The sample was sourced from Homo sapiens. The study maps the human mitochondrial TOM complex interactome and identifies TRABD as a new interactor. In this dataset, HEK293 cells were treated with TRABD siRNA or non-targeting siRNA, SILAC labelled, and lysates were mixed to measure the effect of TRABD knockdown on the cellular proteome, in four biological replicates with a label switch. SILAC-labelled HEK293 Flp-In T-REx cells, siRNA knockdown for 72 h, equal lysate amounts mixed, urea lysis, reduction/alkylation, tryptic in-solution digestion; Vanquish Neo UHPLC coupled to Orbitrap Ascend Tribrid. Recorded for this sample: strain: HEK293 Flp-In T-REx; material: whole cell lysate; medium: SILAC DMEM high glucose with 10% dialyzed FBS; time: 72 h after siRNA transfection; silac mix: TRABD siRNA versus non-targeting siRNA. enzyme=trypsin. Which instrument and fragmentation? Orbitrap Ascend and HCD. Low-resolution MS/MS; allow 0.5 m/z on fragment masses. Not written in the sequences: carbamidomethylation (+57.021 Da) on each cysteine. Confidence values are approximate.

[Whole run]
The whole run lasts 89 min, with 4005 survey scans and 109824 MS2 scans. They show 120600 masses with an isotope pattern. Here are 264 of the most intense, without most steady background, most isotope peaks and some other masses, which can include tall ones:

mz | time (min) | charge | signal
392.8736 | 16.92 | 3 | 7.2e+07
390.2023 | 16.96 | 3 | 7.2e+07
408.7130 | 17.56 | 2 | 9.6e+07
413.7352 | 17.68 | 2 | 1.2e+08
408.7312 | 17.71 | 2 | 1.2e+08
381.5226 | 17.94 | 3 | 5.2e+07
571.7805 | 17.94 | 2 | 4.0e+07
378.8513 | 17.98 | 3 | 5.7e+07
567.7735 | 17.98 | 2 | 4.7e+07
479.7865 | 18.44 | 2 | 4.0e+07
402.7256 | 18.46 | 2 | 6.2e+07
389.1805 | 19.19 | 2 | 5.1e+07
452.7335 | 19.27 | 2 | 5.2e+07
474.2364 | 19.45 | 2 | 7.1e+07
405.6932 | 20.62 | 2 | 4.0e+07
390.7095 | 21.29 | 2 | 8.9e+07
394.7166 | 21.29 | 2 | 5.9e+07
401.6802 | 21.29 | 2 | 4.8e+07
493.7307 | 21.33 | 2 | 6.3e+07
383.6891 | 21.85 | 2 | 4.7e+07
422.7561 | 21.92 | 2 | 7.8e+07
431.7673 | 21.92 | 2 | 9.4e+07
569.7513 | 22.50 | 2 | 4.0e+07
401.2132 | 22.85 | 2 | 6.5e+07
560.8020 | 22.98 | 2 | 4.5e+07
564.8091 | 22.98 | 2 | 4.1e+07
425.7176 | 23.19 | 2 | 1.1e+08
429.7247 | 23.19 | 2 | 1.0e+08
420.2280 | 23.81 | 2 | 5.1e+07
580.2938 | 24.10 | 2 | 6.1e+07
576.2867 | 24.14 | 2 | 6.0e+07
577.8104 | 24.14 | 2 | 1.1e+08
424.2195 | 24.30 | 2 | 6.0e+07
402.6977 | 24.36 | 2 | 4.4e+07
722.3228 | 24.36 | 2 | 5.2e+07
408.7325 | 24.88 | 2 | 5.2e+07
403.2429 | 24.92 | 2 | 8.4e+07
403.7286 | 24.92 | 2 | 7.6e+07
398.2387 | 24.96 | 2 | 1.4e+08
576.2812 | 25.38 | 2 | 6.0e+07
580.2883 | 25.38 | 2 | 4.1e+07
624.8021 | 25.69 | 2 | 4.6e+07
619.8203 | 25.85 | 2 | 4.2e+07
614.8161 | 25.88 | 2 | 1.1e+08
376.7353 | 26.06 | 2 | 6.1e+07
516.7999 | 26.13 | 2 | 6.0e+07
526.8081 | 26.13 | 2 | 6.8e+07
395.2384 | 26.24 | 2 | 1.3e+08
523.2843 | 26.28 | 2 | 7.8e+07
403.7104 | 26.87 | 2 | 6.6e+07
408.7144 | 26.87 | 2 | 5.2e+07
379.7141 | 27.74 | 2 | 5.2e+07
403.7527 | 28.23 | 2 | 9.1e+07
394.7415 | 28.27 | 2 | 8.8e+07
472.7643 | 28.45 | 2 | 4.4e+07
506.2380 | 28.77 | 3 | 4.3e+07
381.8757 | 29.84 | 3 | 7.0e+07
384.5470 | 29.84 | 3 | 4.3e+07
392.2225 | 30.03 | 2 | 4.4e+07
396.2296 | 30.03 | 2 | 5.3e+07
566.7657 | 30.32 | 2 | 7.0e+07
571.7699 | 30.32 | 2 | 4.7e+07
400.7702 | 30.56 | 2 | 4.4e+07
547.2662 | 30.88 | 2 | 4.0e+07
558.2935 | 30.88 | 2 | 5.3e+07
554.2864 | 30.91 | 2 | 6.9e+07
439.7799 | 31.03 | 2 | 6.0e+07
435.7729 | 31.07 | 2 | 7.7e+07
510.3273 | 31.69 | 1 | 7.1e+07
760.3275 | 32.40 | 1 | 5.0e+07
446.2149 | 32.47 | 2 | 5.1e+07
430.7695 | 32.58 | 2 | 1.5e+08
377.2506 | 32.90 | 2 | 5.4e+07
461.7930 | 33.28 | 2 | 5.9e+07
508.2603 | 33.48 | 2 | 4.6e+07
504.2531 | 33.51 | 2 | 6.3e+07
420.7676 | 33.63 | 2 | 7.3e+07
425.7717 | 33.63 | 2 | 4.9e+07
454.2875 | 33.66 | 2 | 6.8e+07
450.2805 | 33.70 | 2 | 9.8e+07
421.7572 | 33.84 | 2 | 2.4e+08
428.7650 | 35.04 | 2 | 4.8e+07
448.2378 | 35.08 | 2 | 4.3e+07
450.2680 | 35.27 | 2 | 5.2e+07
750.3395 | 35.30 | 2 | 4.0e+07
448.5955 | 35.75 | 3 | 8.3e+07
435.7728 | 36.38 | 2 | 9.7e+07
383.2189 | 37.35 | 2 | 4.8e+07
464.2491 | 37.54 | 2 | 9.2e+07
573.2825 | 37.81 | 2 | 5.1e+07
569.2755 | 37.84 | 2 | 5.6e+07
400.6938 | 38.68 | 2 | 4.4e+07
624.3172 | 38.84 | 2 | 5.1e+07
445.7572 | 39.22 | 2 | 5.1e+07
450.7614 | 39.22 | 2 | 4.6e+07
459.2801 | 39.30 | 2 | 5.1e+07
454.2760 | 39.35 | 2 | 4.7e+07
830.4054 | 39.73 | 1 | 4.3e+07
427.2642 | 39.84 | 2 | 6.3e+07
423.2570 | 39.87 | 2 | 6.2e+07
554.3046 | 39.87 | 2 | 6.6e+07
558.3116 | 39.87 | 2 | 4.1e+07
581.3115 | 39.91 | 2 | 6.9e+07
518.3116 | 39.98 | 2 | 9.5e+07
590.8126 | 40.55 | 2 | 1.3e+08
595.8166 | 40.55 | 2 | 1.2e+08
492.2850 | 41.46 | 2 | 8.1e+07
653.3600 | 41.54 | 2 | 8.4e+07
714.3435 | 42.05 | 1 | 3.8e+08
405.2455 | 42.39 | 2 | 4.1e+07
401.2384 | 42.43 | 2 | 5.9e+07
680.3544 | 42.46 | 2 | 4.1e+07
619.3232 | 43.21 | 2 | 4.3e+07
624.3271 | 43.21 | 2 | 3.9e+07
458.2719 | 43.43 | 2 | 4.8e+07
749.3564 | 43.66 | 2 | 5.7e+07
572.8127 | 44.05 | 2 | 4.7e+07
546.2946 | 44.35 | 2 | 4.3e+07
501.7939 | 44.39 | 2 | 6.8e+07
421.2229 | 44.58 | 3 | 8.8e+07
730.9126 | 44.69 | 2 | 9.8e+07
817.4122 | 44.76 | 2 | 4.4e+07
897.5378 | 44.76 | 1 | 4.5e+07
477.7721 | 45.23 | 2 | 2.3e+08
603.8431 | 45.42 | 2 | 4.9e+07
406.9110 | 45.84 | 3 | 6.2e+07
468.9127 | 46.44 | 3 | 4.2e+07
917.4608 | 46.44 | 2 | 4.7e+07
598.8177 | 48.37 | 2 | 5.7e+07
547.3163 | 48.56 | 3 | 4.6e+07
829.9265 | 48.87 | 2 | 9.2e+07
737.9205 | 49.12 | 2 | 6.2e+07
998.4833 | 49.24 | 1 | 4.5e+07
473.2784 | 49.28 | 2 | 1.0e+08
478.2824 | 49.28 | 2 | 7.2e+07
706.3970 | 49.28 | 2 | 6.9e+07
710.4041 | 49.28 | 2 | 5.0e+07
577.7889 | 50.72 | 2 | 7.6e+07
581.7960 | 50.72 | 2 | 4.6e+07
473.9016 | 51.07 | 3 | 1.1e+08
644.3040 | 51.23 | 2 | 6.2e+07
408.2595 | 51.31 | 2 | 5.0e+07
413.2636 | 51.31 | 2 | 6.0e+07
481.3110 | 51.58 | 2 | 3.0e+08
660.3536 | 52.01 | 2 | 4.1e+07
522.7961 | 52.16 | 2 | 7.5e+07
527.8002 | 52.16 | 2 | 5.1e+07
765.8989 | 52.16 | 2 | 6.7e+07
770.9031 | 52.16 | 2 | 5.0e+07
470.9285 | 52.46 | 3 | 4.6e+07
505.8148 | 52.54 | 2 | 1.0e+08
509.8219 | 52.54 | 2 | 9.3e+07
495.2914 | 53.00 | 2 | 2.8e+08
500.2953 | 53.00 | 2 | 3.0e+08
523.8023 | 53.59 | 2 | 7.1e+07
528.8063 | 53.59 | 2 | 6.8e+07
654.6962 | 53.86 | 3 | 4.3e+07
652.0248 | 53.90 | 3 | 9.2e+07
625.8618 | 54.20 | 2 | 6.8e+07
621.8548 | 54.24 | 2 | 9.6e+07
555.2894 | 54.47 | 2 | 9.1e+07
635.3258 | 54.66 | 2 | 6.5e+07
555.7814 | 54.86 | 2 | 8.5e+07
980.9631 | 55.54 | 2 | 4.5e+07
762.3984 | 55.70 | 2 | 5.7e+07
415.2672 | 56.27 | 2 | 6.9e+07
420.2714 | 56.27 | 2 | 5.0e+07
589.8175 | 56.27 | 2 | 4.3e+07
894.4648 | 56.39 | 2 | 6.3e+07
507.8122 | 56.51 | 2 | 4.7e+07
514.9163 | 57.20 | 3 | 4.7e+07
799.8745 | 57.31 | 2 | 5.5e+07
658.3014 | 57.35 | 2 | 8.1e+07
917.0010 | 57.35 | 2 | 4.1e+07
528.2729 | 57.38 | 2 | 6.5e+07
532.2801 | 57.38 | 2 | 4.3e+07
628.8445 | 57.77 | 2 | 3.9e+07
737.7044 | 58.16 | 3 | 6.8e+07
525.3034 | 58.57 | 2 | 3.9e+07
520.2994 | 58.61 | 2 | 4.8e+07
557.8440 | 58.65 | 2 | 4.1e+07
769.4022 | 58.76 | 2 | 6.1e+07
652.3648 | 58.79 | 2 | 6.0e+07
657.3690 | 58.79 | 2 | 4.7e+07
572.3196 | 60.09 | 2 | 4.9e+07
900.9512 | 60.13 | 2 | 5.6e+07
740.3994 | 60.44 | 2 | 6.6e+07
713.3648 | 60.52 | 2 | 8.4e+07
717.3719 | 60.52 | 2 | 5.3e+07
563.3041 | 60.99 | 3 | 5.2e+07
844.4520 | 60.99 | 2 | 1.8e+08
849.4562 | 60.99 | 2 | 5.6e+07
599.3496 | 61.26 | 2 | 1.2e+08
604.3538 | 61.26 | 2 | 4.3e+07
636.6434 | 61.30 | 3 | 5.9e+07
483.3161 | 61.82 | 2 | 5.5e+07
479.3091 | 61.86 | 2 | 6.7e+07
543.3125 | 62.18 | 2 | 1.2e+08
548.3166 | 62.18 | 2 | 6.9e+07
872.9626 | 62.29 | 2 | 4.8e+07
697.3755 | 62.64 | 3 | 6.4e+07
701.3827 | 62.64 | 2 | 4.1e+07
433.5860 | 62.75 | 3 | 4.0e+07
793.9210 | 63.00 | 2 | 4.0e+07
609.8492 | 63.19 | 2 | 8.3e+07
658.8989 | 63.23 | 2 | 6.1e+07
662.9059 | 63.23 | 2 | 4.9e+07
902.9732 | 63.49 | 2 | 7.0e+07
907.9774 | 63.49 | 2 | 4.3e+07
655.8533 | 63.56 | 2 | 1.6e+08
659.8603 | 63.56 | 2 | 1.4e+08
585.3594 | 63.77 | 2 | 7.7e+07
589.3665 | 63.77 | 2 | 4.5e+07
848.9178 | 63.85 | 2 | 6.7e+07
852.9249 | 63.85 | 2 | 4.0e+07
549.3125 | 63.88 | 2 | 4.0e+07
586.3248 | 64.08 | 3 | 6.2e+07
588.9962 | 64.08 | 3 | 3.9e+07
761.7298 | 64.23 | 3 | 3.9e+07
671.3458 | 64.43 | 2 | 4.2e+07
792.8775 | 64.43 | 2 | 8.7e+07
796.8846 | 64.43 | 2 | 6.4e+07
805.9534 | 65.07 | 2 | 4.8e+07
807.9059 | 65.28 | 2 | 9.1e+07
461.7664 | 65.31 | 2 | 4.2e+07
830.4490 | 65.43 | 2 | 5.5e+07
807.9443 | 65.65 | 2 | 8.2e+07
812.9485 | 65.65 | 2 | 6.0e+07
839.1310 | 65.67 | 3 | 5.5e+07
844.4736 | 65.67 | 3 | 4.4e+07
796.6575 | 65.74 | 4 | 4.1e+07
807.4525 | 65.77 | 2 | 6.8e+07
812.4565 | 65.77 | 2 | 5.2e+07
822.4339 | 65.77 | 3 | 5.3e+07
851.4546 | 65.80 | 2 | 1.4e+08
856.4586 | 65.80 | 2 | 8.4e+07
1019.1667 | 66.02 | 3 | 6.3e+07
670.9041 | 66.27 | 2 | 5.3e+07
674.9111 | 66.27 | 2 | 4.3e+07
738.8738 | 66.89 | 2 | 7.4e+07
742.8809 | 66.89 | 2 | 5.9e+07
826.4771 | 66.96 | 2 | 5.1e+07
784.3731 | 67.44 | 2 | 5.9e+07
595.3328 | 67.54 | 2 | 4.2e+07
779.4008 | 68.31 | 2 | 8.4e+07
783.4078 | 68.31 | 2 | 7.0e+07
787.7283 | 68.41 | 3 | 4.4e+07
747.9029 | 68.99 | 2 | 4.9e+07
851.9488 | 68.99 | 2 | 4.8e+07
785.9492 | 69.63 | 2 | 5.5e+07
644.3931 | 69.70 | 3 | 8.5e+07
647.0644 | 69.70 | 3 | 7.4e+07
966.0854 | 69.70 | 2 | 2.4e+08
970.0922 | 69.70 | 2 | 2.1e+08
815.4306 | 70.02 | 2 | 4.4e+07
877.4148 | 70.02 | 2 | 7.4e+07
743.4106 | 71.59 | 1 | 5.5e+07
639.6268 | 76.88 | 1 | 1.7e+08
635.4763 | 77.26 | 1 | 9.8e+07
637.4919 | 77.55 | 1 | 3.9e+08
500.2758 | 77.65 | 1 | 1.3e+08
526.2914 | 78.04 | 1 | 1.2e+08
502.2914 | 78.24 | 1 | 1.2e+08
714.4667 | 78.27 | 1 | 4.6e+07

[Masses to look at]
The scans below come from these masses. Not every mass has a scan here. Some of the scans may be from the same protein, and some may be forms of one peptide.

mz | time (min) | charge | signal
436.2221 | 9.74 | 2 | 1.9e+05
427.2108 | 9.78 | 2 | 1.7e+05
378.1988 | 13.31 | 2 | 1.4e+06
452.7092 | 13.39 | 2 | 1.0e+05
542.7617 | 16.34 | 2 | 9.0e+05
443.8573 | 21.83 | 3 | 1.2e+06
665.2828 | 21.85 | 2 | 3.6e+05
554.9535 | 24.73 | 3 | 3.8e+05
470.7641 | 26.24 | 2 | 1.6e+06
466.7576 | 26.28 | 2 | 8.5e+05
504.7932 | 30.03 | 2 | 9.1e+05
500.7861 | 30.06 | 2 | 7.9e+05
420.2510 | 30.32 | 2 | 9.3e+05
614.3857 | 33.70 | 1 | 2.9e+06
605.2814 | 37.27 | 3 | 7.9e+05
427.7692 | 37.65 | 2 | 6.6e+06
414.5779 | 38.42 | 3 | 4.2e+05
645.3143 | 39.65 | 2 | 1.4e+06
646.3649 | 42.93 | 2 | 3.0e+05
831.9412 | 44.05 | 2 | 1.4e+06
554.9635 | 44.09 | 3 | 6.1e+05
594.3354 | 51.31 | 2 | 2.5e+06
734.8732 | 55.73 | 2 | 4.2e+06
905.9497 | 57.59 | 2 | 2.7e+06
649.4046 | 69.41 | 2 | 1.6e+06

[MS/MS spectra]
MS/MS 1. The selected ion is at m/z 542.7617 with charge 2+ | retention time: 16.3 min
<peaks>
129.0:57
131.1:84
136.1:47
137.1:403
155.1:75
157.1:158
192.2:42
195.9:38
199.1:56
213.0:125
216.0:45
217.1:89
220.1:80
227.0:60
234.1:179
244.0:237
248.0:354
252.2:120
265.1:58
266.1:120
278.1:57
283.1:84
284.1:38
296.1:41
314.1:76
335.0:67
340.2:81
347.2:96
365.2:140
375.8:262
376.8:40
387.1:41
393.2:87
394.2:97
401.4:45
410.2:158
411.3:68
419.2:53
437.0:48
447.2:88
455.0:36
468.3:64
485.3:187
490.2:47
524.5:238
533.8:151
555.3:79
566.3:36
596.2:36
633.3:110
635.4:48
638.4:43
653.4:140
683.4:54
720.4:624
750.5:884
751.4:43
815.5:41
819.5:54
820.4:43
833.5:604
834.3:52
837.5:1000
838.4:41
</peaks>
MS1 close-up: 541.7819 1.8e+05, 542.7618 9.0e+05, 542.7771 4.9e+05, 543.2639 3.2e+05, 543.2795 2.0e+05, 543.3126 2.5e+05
Potential peptides: {"SCSPELQQK(+8.01)": "99%"}
Matched peaks: 155.1 y1+ | 283.1 y2+ | 411.3 y3+ | 524.5 y4+ | 653.4 y5+ | 750.5 y6+ | 375.8 y6++ | 837.5 y7+ | 419.2 y7++ | 248.0 b2+ | 137.1 y1-H2O+ | 265.1 y2-H2O+ | 266.1 y2-NH3+ | 393.2 y3-H2O+ | 394.2 y3-NH3+ | 635.4 y5-H2O+ | 819.5 y7-H2O+ | 410.2 y7-H2O++ | 220.1 a2+ | 533.8 prec-H2O++ | 751.4 y6+ isotope | 838.4 y7+ isotope

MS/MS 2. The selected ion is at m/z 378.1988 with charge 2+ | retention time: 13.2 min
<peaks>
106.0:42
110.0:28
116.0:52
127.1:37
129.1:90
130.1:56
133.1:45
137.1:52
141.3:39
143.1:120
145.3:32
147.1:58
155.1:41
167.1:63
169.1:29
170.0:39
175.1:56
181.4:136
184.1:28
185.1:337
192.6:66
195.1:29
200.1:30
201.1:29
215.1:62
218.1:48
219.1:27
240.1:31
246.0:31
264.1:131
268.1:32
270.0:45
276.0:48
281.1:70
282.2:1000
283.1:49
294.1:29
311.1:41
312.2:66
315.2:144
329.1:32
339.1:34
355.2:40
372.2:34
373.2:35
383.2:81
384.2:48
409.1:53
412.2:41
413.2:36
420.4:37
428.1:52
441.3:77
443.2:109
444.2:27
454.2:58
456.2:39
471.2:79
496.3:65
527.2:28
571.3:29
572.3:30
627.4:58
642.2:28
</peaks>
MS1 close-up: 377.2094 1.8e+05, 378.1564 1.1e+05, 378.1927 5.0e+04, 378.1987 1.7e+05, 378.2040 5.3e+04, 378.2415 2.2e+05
Potential peptides: {"SSTPTPR(+10.01)": "95%"}
Matched peaks: 185.1 y1+ | 282.2 y2+ | 383.2 y3+ | 175.1 b2+ | 373.2 b4+ | 571.3 b6+ | 264.1 y2-H2O+ | 355.2 b4-H2O+ | 456.2 b5-H2O+ | 147.1 a2+

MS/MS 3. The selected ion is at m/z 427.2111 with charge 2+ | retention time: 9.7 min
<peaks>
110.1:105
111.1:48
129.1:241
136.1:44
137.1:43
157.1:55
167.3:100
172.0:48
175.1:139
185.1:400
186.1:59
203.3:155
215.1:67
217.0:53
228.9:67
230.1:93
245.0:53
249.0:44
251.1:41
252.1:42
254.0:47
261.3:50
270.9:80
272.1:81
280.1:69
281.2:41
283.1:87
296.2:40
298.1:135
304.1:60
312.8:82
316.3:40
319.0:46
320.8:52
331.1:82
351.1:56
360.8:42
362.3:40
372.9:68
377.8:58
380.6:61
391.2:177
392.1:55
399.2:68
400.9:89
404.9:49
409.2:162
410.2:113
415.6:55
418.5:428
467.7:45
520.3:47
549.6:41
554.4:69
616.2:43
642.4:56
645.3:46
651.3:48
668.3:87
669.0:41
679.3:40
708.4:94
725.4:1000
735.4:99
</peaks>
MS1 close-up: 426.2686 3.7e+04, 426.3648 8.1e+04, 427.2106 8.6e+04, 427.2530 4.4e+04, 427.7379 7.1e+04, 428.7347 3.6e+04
Potential peptides: {"KGNYSER": "99%"}
Matched peaks: 175.1 y1+ | 391.2 y3+ | 668.3 y5+ | 725.4 y6+ | 186.1 b2+ | 679.3 b6+ | 157.1 y1-H2O+ | 708.4 y6-NH3+ | 283.1 b3-NH3+ | 272.1 a3+ | 418.5 prec-H2O++ | 136.1 imm(Y) | 392.1 y3+ isotope

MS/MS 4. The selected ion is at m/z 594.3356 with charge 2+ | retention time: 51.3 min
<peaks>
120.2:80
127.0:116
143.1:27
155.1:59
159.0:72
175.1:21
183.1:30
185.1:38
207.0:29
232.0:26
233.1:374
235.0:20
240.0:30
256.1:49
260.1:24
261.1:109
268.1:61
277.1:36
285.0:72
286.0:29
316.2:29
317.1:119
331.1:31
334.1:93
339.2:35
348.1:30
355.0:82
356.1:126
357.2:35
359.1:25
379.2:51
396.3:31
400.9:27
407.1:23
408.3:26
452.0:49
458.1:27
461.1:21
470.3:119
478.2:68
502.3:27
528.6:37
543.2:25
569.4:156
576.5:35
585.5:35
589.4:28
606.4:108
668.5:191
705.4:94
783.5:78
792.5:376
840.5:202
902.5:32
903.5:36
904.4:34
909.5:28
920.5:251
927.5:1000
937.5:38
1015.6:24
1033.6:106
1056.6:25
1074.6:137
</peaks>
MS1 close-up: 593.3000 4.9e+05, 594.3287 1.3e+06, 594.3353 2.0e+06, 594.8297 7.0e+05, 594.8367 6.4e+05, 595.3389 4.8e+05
Potential peptides: {"LFSGDVVLTAR(+10.01)": "99%"}
Matched peaks: 185.1 y1+ | 256.1 y2+ | 470.3 y4+ | 569.4 y5+ | 668.5 y6+ | 783.5 y7+ | 840.5 y8+ | 927.5 y9+ | 1074.6 y10+ | 261.1 b2+ | 339.2 y3-H2O+ | 909.5 y9-H2O+ | 1056.6 y10-H2O+ | 502.3 b5-H2O+ | 233.1 a2+ | 120.2 imm(F)

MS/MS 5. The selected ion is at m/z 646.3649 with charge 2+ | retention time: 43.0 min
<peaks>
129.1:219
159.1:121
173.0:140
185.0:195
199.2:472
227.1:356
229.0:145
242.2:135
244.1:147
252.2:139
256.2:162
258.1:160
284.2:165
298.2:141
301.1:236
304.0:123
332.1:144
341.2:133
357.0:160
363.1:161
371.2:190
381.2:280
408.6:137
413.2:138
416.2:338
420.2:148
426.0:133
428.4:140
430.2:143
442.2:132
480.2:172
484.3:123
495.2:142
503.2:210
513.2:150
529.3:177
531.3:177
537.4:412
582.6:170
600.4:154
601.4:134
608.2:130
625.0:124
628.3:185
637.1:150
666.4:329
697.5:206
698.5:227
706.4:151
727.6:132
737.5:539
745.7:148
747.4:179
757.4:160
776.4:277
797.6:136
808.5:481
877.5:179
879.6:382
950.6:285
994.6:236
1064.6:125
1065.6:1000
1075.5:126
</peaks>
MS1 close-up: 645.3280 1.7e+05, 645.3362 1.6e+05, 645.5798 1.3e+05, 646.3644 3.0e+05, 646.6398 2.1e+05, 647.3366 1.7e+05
Potential peptides: {"ILADAAAEGVPVR(+10.01)": "99%"}
Matched peaks: 185.0 y1+ | 284.2 y2+ | 381.2 y3+ | 537.4 y5+ | 666.4 y6+ | 737.5 y7+ | 808.5 y8+ | 879.6 y9+ | 994.6 y10+ | 1065.6 y11+ | 227.1 b2+ | 298.2 b3+ | 413.2 b4+ | 484.3 b5+ | 199.2 a2+

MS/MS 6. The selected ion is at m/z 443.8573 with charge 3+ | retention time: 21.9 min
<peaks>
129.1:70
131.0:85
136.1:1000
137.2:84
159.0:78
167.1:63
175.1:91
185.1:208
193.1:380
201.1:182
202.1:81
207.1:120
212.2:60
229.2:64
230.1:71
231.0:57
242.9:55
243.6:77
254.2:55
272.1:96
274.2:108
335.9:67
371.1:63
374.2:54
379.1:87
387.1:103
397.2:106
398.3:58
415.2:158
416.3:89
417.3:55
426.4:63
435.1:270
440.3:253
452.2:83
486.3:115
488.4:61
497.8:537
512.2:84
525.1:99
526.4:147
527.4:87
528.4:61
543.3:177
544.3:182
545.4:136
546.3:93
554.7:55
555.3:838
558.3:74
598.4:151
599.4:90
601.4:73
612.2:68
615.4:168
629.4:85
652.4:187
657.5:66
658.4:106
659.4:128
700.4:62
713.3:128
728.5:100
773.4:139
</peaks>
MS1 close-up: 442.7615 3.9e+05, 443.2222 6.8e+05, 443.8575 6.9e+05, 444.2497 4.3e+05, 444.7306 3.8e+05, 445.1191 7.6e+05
Potential peptides: {"GYDDR(+10.01)DYYSR(+10.01)": "99%"}
Matched peaks: 185.1 y1+ | 272.1 y2+ | 435.1 y3+ | 598.4 y4+ | 713.3 y5+ | 440.3 y6++ | 497.8 y7++ | 555.3 y8++ | 167.1 y1-H2O+ | 254.2 y2-H2O+ | 193.1 a2+ | 136.1 imm(Y)

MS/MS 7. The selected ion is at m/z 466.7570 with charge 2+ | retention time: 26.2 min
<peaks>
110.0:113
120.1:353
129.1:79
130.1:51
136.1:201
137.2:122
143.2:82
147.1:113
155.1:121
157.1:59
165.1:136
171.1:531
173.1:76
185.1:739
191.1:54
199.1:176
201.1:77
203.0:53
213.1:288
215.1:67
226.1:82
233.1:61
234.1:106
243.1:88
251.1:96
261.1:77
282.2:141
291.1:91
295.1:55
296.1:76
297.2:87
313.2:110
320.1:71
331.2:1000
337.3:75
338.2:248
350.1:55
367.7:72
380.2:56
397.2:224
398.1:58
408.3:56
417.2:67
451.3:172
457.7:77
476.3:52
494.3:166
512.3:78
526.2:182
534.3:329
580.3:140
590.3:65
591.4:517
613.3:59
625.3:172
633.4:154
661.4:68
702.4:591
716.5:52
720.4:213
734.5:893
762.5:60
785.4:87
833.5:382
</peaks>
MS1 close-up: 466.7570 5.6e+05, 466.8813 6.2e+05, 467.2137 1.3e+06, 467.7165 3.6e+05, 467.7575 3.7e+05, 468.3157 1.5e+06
Potential peptides: {"VLEPYPSK": "99%"}
Matched peaks: 147.1 y1+ | 234.1 y2+ | 331.2 y3+ | 494.3 y4+ | 591.4 y5+ | 296.1 y5++ | 720.4 y6+ | 833.5 y7+ | 213.1 b2+ | 129.1 y1-H2O+ | 313.2 y3-H2O+ | 476.3 y4-H2O+ | 185.1 a2+ | 136.1 imm(Y)

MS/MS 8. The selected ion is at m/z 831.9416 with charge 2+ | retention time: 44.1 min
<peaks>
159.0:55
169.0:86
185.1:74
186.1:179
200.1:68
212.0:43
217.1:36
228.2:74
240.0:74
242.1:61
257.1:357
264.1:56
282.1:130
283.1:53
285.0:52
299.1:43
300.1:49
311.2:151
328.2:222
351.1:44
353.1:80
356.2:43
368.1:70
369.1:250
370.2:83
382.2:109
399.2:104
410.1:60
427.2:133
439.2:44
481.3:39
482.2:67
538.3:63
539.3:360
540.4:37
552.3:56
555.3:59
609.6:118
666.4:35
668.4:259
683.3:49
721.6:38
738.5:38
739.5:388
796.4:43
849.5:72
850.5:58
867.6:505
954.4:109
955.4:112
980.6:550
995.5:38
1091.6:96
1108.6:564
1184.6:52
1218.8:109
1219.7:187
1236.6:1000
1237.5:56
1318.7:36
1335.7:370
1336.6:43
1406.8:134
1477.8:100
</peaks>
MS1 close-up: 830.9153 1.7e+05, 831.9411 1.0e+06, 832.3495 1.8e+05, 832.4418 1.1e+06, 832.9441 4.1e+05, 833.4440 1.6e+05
Potential peptides: {"GQAAVQQLQAEGLSPR(+10.01)": "99%"}
Matched peaks: 185.1 y1+ | 282.1 y2+ | 369.1 y3+ | 482.2 y4+ | 539.3 y5+ | 739.5 y7+ | 867.6 y8+ | 980.6 y9+ | 1108.6 y10+ | 1236.6 y11+ | 1335.7 y12+ | 1406.8 y13+ | 1477.8 y14+ | 186.1 b2+ | 257.1 b3+ | 328.2 b4+ | 427.2 b5+ | 555.3 b6+ | 683.3 b7+ | 796.4 b8+ | 995.5 b10+ | 264.1 y2-H2O+ | 351.1 y3-H2O+ | 849.5 y8-H2O+ | 1091.6 y10-NH3+ | 1219.7 y11-NH3+ | 1318.7 y12-NH3+ | 169.0 b2-NH3+ | 240.0 b3-NH3+ | 311.2 b4-NH3+ | 410.1 b5-NH3+ | 538.3 b6-NH3+ | 666.4 b7-NH3+ | 300.1 a4+ | 399.2 a5+ | 668.4 y6+ or y12++ | 370.2 y3+ isotope | 540.4 y5+ isotope | 1237.5 y11+ isotope | 1336.6 y12+ isotope

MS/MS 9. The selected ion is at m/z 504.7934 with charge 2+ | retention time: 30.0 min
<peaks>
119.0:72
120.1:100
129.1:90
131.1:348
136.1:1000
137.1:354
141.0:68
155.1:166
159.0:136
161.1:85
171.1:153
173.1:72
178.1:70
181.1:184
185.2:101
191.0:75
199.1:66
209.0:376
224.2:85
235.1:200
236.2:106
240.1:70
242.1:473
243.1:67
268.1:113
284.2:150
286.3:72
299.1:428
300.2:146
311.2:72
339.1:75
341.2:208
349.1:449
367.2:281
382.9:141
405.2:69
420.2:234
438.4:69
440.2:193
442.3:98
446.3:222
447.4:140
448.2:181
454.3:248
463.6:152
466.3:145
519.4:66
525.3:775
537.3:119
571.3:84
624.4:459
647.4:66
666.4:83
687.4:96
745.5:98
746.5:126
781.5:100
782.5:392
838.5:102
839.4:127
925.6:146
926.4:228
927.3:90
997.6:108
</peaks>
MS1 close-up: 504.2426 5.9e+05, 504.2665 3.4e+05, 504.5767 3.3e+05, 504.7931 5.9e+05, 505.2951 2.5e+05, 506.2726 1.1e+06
Potential peptides: {"EPGTVALVSK(+8.01)": "99%"}
Matched peaks: 155.1 y1+ | 242.1 y2+ | 341.2 y3+ | 454.3 y4+ | 525.3 y5+ | 624.4 y6+ | 782.5 y8+ | 440.2 y9++ | 284.2 b3+ | 224.2 y2-H2O+ | 209.0 b2-H2O+ | 367.2 b4-H2O+ | 466.3 b5-H2O+ | 537.3 b6-H2O+ | 199.1 a2+

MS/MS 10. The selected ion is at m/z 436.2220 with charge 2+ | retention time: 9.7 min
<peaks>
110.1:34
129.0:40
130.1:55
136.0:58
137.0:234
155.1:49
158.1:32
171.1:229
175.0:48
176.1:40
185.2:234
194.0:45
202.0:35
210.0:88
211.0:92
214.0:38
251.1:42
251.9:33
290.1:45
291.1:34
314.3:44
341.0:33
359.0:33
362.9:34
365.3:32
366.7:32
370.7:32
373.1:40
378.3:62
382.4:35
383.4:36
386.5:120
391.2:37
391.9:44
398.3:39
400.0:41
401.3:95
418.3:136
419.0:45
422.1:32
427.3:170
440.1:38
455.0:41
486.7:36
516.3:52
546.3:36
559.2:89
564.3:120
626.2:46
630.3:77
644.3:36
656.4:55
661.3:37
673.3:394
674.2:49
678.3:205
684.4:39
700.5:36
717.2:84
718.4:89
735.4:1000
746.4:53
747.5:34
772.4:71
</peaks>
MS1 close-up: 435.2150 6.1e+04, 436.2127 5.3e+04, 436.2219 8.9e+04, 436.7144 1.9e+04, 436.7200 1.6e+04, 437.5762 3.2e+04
Potential peptides: {"K(+8.01)GNYSER(+10.01)": "99%"}
Matched peaks: 185.2 y1+ | 314.3 y2+ | 401.3 y3+ | 564.3 y4+ | 678.3 y5+ | 735.4 y6+ | 546.3 y4-H2O+ | 718.4 y6-NH3+ | 427.3 prec-H2O++

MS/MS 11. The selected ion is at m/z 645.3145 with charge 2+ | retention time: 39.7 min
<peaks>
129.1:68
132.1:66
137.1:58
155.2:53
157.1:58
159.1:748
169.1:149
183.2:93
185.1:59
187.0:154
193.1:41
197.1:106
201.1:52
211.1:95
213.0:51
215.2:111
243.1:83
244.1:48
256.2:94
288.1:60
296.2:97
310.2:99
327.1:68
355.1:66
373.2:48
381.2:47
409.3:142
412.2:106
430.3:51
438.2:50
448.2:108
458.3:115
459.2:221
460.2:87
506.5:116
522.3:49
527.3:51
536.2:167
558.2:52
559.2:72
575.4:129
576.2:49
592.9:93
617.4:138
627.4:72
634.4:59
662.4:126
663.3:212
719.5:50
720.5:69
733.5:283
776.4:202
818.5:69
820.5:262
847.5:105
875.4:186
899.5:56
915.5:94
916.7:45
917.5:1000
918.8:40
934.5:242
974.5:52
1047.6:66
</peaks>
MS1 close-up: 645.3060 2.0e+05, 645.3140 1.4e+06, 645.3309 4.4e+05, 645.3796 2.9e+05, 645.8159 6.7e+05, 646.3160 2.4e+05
Potential peptides: {"EGWPSSAYGVTK(+8.01)": "99%"}
Matched peaks: 155.2 y1+ | 256.2 y2+ | 412.2 y4+ | 575.4 y5+ | 733.5 y7+ | 820.5 y8+ | 917.5 y9+ | 187.0 b2+ | 373.2 b3+ | 137.1 y1-H2O+ | 558.2 y5-NH3+ | 899.5 y9-H2O+ | 169.1 b2-H2O+ | 355.1 b3-H2O+ | 576.2 y5+ isotope

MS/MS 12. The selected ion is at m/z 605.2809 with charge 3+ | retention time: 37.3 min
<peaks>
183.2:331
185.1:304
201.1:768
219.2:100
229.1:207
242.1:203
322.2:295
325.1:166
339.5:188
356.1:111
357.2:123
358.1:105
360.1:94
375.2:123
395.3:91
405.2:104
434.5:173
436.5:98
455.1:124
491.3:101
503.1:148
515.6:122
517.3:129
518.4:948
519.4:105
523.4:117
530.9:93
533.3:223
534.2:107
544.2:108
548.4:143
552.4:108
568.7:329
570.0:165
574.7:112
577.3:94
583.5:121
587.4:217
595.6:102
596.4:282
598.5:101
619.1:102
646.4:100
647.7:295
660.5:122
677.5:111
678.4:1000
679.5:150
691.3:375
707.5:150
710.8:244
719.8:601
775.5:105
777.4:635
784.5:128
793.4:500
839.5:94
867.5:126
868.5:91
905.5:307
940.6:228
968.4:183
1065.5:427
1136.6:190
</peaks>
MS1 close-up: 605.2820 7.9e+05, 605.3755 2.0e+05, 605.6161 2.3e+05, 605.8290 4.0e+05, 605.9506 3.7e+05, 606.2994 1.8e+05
Potential peptides: {"EVFGSGTACQVCPVHR(+10.01)": "99%"}
Matched peaks: 185.1 y1+ | 322.2 y2+ | 518.4 y4+ | 777.4 y6+ | 905.5 y7+ | 1065.5 y8+ | 533.3 y8++ | 647.7 y11++ | 691.3 y12++ | 719.8 y13++ | 793.4 y14++ | 229.1 b2+ | 577.3 b6+ | 375.2 b8++ | 201.1 a2+ | 568.7 y9++ or b11++ | 678.4 y5+ or b7+ | 1136.6 y9+ or b11+

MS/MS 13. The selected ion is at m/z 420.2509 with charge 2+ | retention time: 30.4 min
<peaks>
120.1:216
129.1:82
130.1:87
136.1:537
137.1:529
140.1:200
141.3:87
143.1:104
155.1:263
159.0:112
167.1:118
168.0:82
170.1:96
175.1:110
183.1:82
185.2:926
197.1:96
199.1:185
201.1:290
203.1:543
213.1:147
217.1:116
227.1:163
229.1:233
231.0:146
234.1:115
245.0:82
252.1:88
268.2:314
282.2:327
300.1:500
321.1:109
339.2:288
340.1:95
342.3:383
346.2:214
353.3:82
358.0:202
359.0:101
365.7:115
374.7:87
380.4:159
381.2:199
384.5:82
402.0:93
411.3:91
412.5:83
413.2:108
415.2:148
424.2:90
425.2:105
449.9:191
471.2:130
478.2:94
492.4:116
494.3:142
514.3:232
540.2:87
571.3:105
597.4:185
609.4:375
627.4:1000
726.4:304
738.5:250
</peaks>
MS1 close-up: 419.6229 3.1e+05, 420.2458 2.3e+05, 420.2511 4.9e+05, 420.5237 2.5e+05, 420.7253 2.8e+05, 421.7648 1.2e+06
Potential peptides: {"TEDIIIK(+8.01)": "99%"}
Matched peaks: 155.1 y1+ | 268.2 y2+ | 381.2 y3+ | 494.3 y4+ | 609.4 y5+ | 738.5 y6+ | 231.0 b2+ | 346.2 b3+ | 213.1 b2-H2O+ | 203.1 a2+ | 411.3 prec-H2O++

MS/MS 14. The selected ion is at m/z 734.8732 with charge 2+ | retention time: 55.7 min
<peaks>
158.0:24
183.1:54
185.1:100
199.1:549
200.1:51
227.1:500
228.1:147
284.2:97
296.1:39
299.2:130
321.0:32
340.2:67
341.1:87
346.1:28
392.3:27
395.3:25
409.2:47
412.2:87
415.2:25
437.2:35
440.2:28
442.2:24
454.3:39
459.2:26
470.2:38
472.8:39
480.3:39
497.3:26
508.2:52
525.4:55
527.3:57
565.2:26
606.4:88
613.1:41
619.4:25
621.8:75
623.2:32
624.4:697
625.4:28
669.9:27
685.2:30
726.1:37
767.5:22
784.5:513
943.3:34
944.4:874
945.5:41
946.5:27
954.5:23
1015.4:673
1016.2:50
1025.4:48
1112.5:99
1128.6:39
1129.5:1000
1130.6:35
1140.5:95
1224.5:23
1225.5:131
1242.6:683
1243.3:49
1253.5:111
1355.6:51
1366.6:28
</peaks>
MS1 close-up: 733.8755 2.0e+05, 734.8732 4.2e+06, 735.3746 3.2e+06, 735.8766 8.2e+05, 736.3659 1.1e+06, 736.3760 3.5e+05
Potential peptides: {"ILLNACCPGWVR(+10.01)": "99%"}
Matched peaks: 185.1 y1+ | 284.2 y2+ | 470.2 y3+ | 527.3 y4+ | 624.4 y5+ | 784.5 y6+ | 944.4 y7+ | 472.8 y7++ | 1015.4 y8+ | 1129.5 y9+ | 565.2 y9++ | 1242.6 y10+ | 621.8 y10++ | 1355.6 y11+ | 227.1 b2+ | 340.2 b3+ | 454.3 b4+ | 525.4 b5+ | 685.2 b6+ | 606.4 y5-H2O+ | 1112.5 y9-NH3+ | 1225.5 y10-NH3+ | 437.2 b4-NH3+ | 199.1 a2+ | 497.3 a5+ | 625.4 y5+ isotope | 945.5 y7+ isotope | 1130.6 y9+ isotope

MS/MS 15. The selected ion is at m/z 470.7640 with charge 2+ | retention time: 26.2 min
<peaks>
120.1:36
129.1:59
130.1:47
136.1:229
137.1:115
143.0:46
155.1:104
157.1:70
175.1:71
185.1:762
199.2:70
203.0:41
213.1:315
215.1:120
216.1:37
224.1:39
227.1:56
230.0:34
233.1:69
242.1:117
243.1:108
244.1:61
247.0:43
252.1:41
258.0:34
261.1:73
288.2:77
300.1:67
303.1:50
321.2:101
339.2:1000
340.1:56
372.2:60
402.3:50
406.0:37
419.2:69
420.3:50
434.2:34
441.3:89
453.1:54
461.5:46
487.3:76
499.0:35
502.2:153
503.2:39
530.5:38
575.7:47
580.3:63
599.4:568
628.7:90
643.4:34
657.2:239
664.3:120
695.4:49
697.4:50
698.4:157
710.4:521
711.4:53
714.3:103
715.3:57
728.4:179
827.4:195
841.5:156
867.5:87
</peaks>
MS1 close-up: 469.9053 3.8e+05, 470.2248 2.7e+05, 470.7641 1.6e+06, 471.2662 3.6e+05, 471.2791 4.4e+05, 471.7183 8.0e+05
Relative to scan 7, this peptide measures about 8.01 Da heavier. Shared peaks include that scan's b2+. Moved by the same mass: scan 7's y1+ to 155.1, y2+ to 242.1, y3+ to 339.2, y4+ to 502.2, y5+ to 599.4.
Potential peptides: {"VLEPYPSK(+8.01)": "99%"}
Matched peaks: 155.1 y1+ | 242.1 y2+ | 339.2 y3+ | 502.2 y4+ | 599.4 y5+ | 728.4 y6+ | 841.5 y7+ | 213.1 b2+ | 224.1 y2-H2O+ | 321.2 y3-H2O+ | 185.1 a2+ | 136.1 imm(Y) | 503.2 y4+ isotope

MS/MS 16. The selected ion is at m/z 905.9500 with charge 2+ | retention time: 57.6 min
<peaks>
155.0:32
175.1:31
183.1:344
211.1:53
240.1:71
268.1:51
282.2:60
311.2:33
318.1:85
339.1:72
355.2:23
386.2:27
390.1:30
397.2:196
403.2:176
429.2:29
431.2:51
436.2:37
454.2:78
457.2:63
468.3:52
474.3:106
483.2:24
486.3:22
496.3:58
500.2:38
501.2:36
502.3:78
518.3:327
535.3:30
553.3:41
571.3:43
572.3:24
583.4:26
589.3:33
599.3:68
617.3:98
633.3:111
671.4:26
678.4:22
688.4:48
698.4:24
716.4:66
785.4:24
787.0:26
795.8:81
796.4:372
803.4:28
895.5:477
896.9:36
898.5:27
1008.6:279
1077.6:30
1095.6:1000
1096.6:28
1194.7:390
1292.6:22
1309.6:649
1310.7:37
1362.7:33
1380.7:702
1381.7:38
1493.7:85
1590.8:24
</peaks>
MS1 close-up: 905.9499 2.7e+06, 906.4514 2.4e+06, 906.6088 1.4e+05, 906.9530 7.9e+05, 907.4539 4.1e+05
Potential peptides: {"YGPIADVSIVYDQQSR": "99%"}
Matched peaks: 175.1 y1+ | 390.1 y3+ | 518.3 y4+ | 633.3 y5+ | 796.4 y6+ | 895.5 y7+ | 1008.6 y8+ | 1095.6 y9+ | 1194.7 y10+ | 1309.6 y11+ | 1380.7 y12+ | 1493.7 y13+ | 1590.8 y14+ | 795.8 y14++ | 318.1 b3+ | 431.2 b4+ | 502.3 b5+ | 617.3 b6+ | 716.4 b7+ | 803.4 b8+ | 500.2 y4-H2O+ | 1077.6 y9-H2O+ | 1292.6 y11-NH3+ | 1362.7 y12-H2O+ | 599.3 b6-H2O+ | 698.4 b7-H2O+ | 785.4 b8-H2O+ | 898.5 b9-H2O+ | 403.2 a4+ | 474.3 a5+ | 589.3 a6+ | 688.4 a7+ | 896.9 prec-H2O++ | 1096.6 y9+ isotope | 1310.7 y11+ isotope | 1381.7 y12+ isotope

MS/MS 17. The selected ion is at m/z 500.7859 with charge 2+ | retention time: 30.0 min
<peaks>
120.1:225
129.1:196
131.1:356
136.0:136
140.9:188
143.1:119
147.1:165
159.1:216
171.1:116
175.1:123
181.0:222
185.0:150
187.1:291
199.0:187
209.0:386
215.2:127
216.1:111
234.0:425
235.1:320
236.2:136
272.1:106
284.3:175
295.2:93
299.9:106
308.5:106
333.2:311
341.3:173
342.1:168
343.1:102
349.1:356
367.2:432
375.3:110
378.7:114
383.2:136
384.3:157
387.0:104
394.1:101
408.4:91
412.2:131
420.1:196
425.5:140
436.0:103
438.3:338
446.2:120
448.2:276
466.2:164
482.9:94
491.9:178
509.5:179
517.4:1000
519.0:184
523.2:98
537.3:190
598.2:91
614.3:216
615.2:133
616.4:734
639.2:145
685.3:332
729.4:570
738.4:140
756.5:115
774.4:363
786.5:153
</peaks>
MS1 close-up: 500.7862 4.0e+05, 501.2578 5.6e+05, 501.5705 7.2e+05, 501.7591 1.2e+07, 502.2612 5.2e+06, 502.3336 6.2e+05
Compared with scan 9, the neutral mass is about 8.01 Da lighter. Recurring here: scan 9's b3+. Moved by the same mass: scan 9's y1+ to 147.1, y2+ to 234.0, y3+ to 333.2, y4+ to 446.2, y5+ to 517.4.
Potential peptides: {"EPGTVALVSK": "99%"}
Matched peaks: 147.1 y1+ | 234.0 y2+ | 333.2 y3+ | 446.2 y4+ | 517.4 y5+ | 616.4 y6+ | 774.4 y8+ | 284.3 b3+ | 129.1 y1-H2O+ | 209.0 b2-H2O+ | 367.2 b4-H2O+ | 466.2 b5-H2O+ | 199.0 a2+ | 491.9 prec-H2O++

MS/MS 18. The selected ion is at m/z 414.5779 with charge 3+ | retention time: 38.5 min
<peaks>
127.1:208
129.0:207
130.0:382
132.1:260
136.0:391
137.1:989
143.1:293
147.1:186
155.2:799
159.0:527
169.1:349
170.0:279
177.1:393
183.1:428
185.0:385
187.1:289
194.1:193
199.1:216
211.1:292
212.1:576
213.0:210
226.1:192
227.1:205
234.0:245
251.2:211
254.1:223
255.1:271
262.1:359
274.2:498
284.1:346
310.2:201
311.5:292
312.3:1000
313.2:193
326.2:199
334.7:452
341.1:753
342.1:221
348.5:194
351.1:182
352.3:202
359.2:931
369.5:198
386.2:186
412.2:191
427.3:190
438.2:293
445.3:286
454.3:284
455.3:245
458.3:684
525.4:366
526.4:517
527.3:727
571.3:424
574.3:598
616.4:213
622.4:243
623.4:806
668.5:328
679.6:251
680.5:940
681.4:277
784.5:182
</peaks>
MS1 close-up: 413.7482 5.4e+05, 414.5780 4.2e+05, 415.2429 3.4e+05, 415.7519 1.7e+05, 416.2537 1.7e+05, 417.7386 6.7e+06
Potential peptides: {"K(+8.01)PGPGEPLVFGK(+8.01)": "99%"}
Matched peaks: 155.2 y1+ | 212.1 y2+ | 359.2 y3+ | 458.3 y4+ | 571.3 y5+ | 668.5 y6+ | 334.7 y6++ | 234.0 b2+ | 445.3 b5+ | 574.3 b6+ | 784.5 b8+ | 137.1 y1-H2O+ | 194.1 y2-H2O+

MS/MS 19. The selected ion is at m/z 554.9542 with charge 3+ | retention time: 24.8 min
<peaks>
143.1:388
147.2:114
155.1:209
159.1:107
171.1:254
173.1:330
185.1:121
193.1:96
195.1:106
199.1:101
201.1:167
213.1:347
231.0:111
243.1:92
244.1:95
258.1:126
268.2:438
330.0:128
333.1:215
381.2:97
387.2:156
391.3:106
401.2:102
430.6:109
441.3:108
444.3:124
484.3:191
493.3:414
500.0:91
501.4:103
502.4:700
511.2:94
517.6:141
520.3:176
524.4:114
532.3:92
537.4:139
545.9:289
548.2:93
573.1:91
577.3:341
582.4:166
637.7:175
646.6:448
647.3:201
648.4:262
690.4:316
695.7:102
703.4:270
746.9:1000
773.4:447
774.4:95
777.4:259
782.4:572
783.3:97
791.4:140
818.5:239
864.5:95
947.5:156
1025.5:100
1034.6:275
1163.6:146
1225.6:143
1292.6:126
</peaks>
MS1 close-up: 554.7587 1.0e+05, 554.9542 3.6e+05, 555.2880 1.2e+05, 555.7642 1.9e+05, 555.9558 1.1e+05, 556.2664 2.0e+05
Potential peptides: {"GLISKQPGTCDPYVK": "70%", "another sequence or form": "30%"}
Matched peaks: 147.2 y1+ | 1292.6 y11+ | 646.6 y11++ | 690.4 y12++ | 746.9 y13++ | 171.1 b2+ | 143.1 a2+

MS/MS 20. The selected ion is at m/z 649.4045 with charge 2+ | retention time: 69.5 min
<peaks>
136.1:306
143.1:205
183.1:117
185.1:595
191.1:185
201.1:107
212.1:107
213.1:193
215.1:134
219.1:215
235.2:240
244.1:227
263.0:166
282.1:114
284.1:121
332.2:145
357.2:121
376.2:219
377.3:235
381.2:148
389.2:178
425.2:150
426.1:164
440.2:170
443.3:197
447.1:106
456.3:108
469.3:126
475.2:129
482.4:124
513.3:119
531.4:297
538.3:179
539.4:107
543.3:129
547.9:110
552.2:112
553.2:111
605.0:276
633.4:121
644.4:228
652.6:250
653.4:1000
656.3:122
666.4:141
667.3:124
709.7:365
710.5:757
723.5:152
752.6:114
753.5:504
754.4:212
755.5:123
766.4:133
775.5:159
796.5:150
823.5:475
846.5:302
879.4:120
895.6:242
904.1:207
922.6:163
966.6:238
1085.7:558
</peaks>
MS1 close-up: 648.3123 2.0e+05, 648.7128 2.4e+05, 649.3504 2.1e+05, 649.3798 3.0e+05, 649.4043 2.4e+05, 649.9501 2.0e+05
Potential peptides: {"VIYVLPMLTIK(+8.01)": "99%"}
Matched peaks: 482.4 y4+ | 710.5 y6+ | 823.5 y7+ | 922.6 y8+ | 1085.7 y9+ | 543.3 y9++ | 213.1 b2+ | 376.2 b3+ | 475.2 b4+ | 185.1 a2+ | 136.1 imm(Y)

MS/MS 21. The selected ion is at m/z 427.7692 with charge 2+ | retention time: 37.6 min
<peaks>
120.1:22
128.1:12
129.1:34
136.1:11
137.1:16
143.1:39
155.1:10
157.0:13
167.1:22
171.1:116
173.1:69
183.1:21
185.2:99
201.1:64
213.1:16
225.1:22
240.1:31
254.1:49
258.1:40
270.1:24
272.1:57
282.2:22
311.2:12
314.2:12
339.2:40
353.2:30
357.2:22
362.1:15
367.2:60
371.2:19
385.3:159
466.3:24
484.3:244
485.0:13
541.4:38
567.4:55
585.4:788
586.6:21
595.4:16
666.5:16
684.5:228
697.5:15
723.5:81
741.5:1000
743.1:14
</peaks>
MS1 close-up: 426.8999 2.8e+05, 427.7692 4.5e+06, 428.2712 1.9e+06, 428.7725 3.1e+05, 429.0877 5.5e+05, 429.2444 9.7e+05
Potential peptides: {"IGVTVLSR(+10.01)": "80%", "LGVTVLSR(+10.01)": "20%"}
Leucine and isoleucine cannot be told apart here.
Matched peaks (best match): 185.2 y1+ | 272.1 y2+ | 385.3 y3+ | 484.3 y4+ | 585.4 y5+ | 684.5 y6+ | 741.5 y7+ | 171.1 b2+ | 270.1 b3+ | 167.1 y1-H2O+ | 254.1 y2-H2O+ | 367.2 y3-H2O+ | 466.3 y4-H2O+ | 567.4 y5-H2O+ | 723.5 y7-H2O+ | 353.2 b4-H2O+ | 143.1 a2+ | 586.6 y5+ isotope

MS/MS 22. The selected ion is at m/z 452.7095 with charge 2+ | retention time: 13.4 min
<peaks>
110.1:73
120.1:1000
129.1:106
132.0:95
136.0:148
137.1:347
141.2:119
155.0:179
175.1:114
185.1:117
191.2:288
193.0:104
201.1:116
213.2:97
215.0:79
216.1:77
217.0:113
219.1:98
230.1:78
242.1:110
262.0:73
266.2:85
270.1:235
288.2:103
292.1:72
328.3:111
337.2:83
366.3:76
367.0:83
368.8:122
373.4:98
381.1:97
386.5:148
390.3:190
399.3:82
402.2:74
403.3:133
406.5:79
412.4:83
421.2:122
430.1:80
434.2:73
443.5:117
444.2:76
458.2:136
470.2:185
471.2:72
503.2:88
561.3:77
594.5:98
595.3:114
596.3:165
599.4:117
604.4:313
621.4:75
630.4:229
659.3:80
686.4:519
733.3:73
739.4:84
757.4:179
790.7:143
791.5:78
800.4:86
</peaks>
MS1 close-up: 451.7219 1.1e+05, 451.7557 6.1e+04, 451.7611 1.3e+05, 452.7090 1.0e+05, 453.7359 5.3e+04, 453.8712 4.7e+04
Potential peptides: {"FASEAEDK(+8.01)": "99%"}
Matched peaks: 155.0 y1+ | 270.1 y2+ | 399.3 y3+ | 470.2 y4+ | 599.4 y5+ | 686.4 y6+ | 757.4 y7+ | 219.1 b2+ | 137.1 y1-H2O+ | 201.1 b2-H2O+ | 288.2 b3-H2O+ | 191.2 a2+ | 471.2 y4+ isotope

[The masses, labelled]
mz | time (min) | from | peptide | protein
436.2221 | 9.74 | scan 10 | K(+8.01)GNYSER(+10.01) | H2AC7 (or a close relative)
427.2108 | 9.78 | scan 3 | KGNYSER | H2AC7 (or a close relative)
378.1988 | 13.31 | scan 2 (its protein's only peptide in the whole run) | SSTPTPR(+10.01) | TLE1 (rests on one peptide)
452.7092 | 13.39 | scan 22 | FASEAEDK(+8.01) | LARS1
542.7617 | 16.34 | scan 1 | SCSPELQQK(+8.01) | CBR1
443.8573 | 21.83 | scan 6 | GYDDR(+10.01)DYYSR(+10.01) | TRA2B
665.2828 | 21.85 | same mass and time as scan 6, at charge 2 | GYDDR(+10.01)DYYSR(+10.01) | TRA2B
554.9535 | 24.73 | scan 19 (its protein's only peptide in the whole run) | GLISKQPGTCDPYVK (uncertain) | RGS3, if the peptide is right (rests on one peptide)
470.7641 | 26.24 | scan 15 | VLEPYPSK(+8.01) | LARS1
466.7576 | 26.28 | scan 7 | VLEPYPSK | LARS1
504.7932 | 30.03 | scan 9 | EPGTVALVSK(+8.01) | GRPEL1
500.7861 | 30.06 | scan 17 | EPGTVALVSK | GRPEL1
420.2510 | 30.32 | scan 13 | TEDIIIK(+8.01) | LARS1 (or a close relative)
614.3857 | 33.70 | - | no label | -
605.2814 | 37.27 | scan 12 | EVFGSGTACQVCPVHR(+10.01) | BCAT2
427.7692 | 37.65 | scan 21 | IGVTVLSR(+10.01) (I or L uncertain) | CBR1 (or a close relative)
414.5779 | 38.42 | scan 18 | K(+8.01)PGPGEPLVFGK(+8.01) | BCAT2
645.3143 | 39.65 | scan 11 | EGWPSSAYGVTK(+8.01) | CBR1
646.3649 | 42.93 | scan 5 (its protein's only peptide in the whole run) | ILADAAAEGVPVR(+10.01) | YIF1B (rests on one peptide)
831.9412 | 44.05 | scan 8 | GQAAVQQLQAEGLSPR(+10.01) | CBR1 (or a close relative)
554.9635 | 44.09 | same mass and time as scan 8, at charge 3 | GQAAVQQLQAEGLSPR(+10.01) | CBR1 (or a close relative)
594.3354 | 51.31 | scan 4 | LFSGDVVLTAR(+10.01) | CBR1
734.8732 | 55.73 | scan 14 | ILLNACCPGWVR(+10.01) | CBR1
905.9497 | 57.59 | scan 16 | YGPIADVSIVYDQQSR | TRA2B
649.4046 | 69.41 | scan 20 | VIYVLPMLTIK(+8.01) | LARS1

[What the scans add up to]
- Scans 1, 4, 8, 11, 14 and 21: 6 peptides of Carbonyl reductase [NADPH] 1 (CBR1, P16152). These scans cover residues 28-38, 43-58, 149-157, 187-206 and 221-232 of its 277 residues. 2 of the peptides could also come from a close relative.
- Scans 6 and 16: 2 peptides of Transformer-2 protein homolog beta (TRA2B, P62995). These scans cover residues 141-156 and 229-238 of its 288 residues.
- Scans 7, 13, 15, 20 and 22: 4 peptides of Leucine--tRNA ligase, cytoplasmic (LARS1, Q9P2J5). These scans cover residues 131-137, 271-278, 371-381 and 1040-1047 of its 1176 residues. 1 of the peptides could also come from a close relative.
- Scans 12 and 18: 2 peptides of Branched-chain-amino-acid aminotransferase, mitochondrial (BCAT2, O15382). These scans cover residues 48-59 and 334-349 of its 392 residues.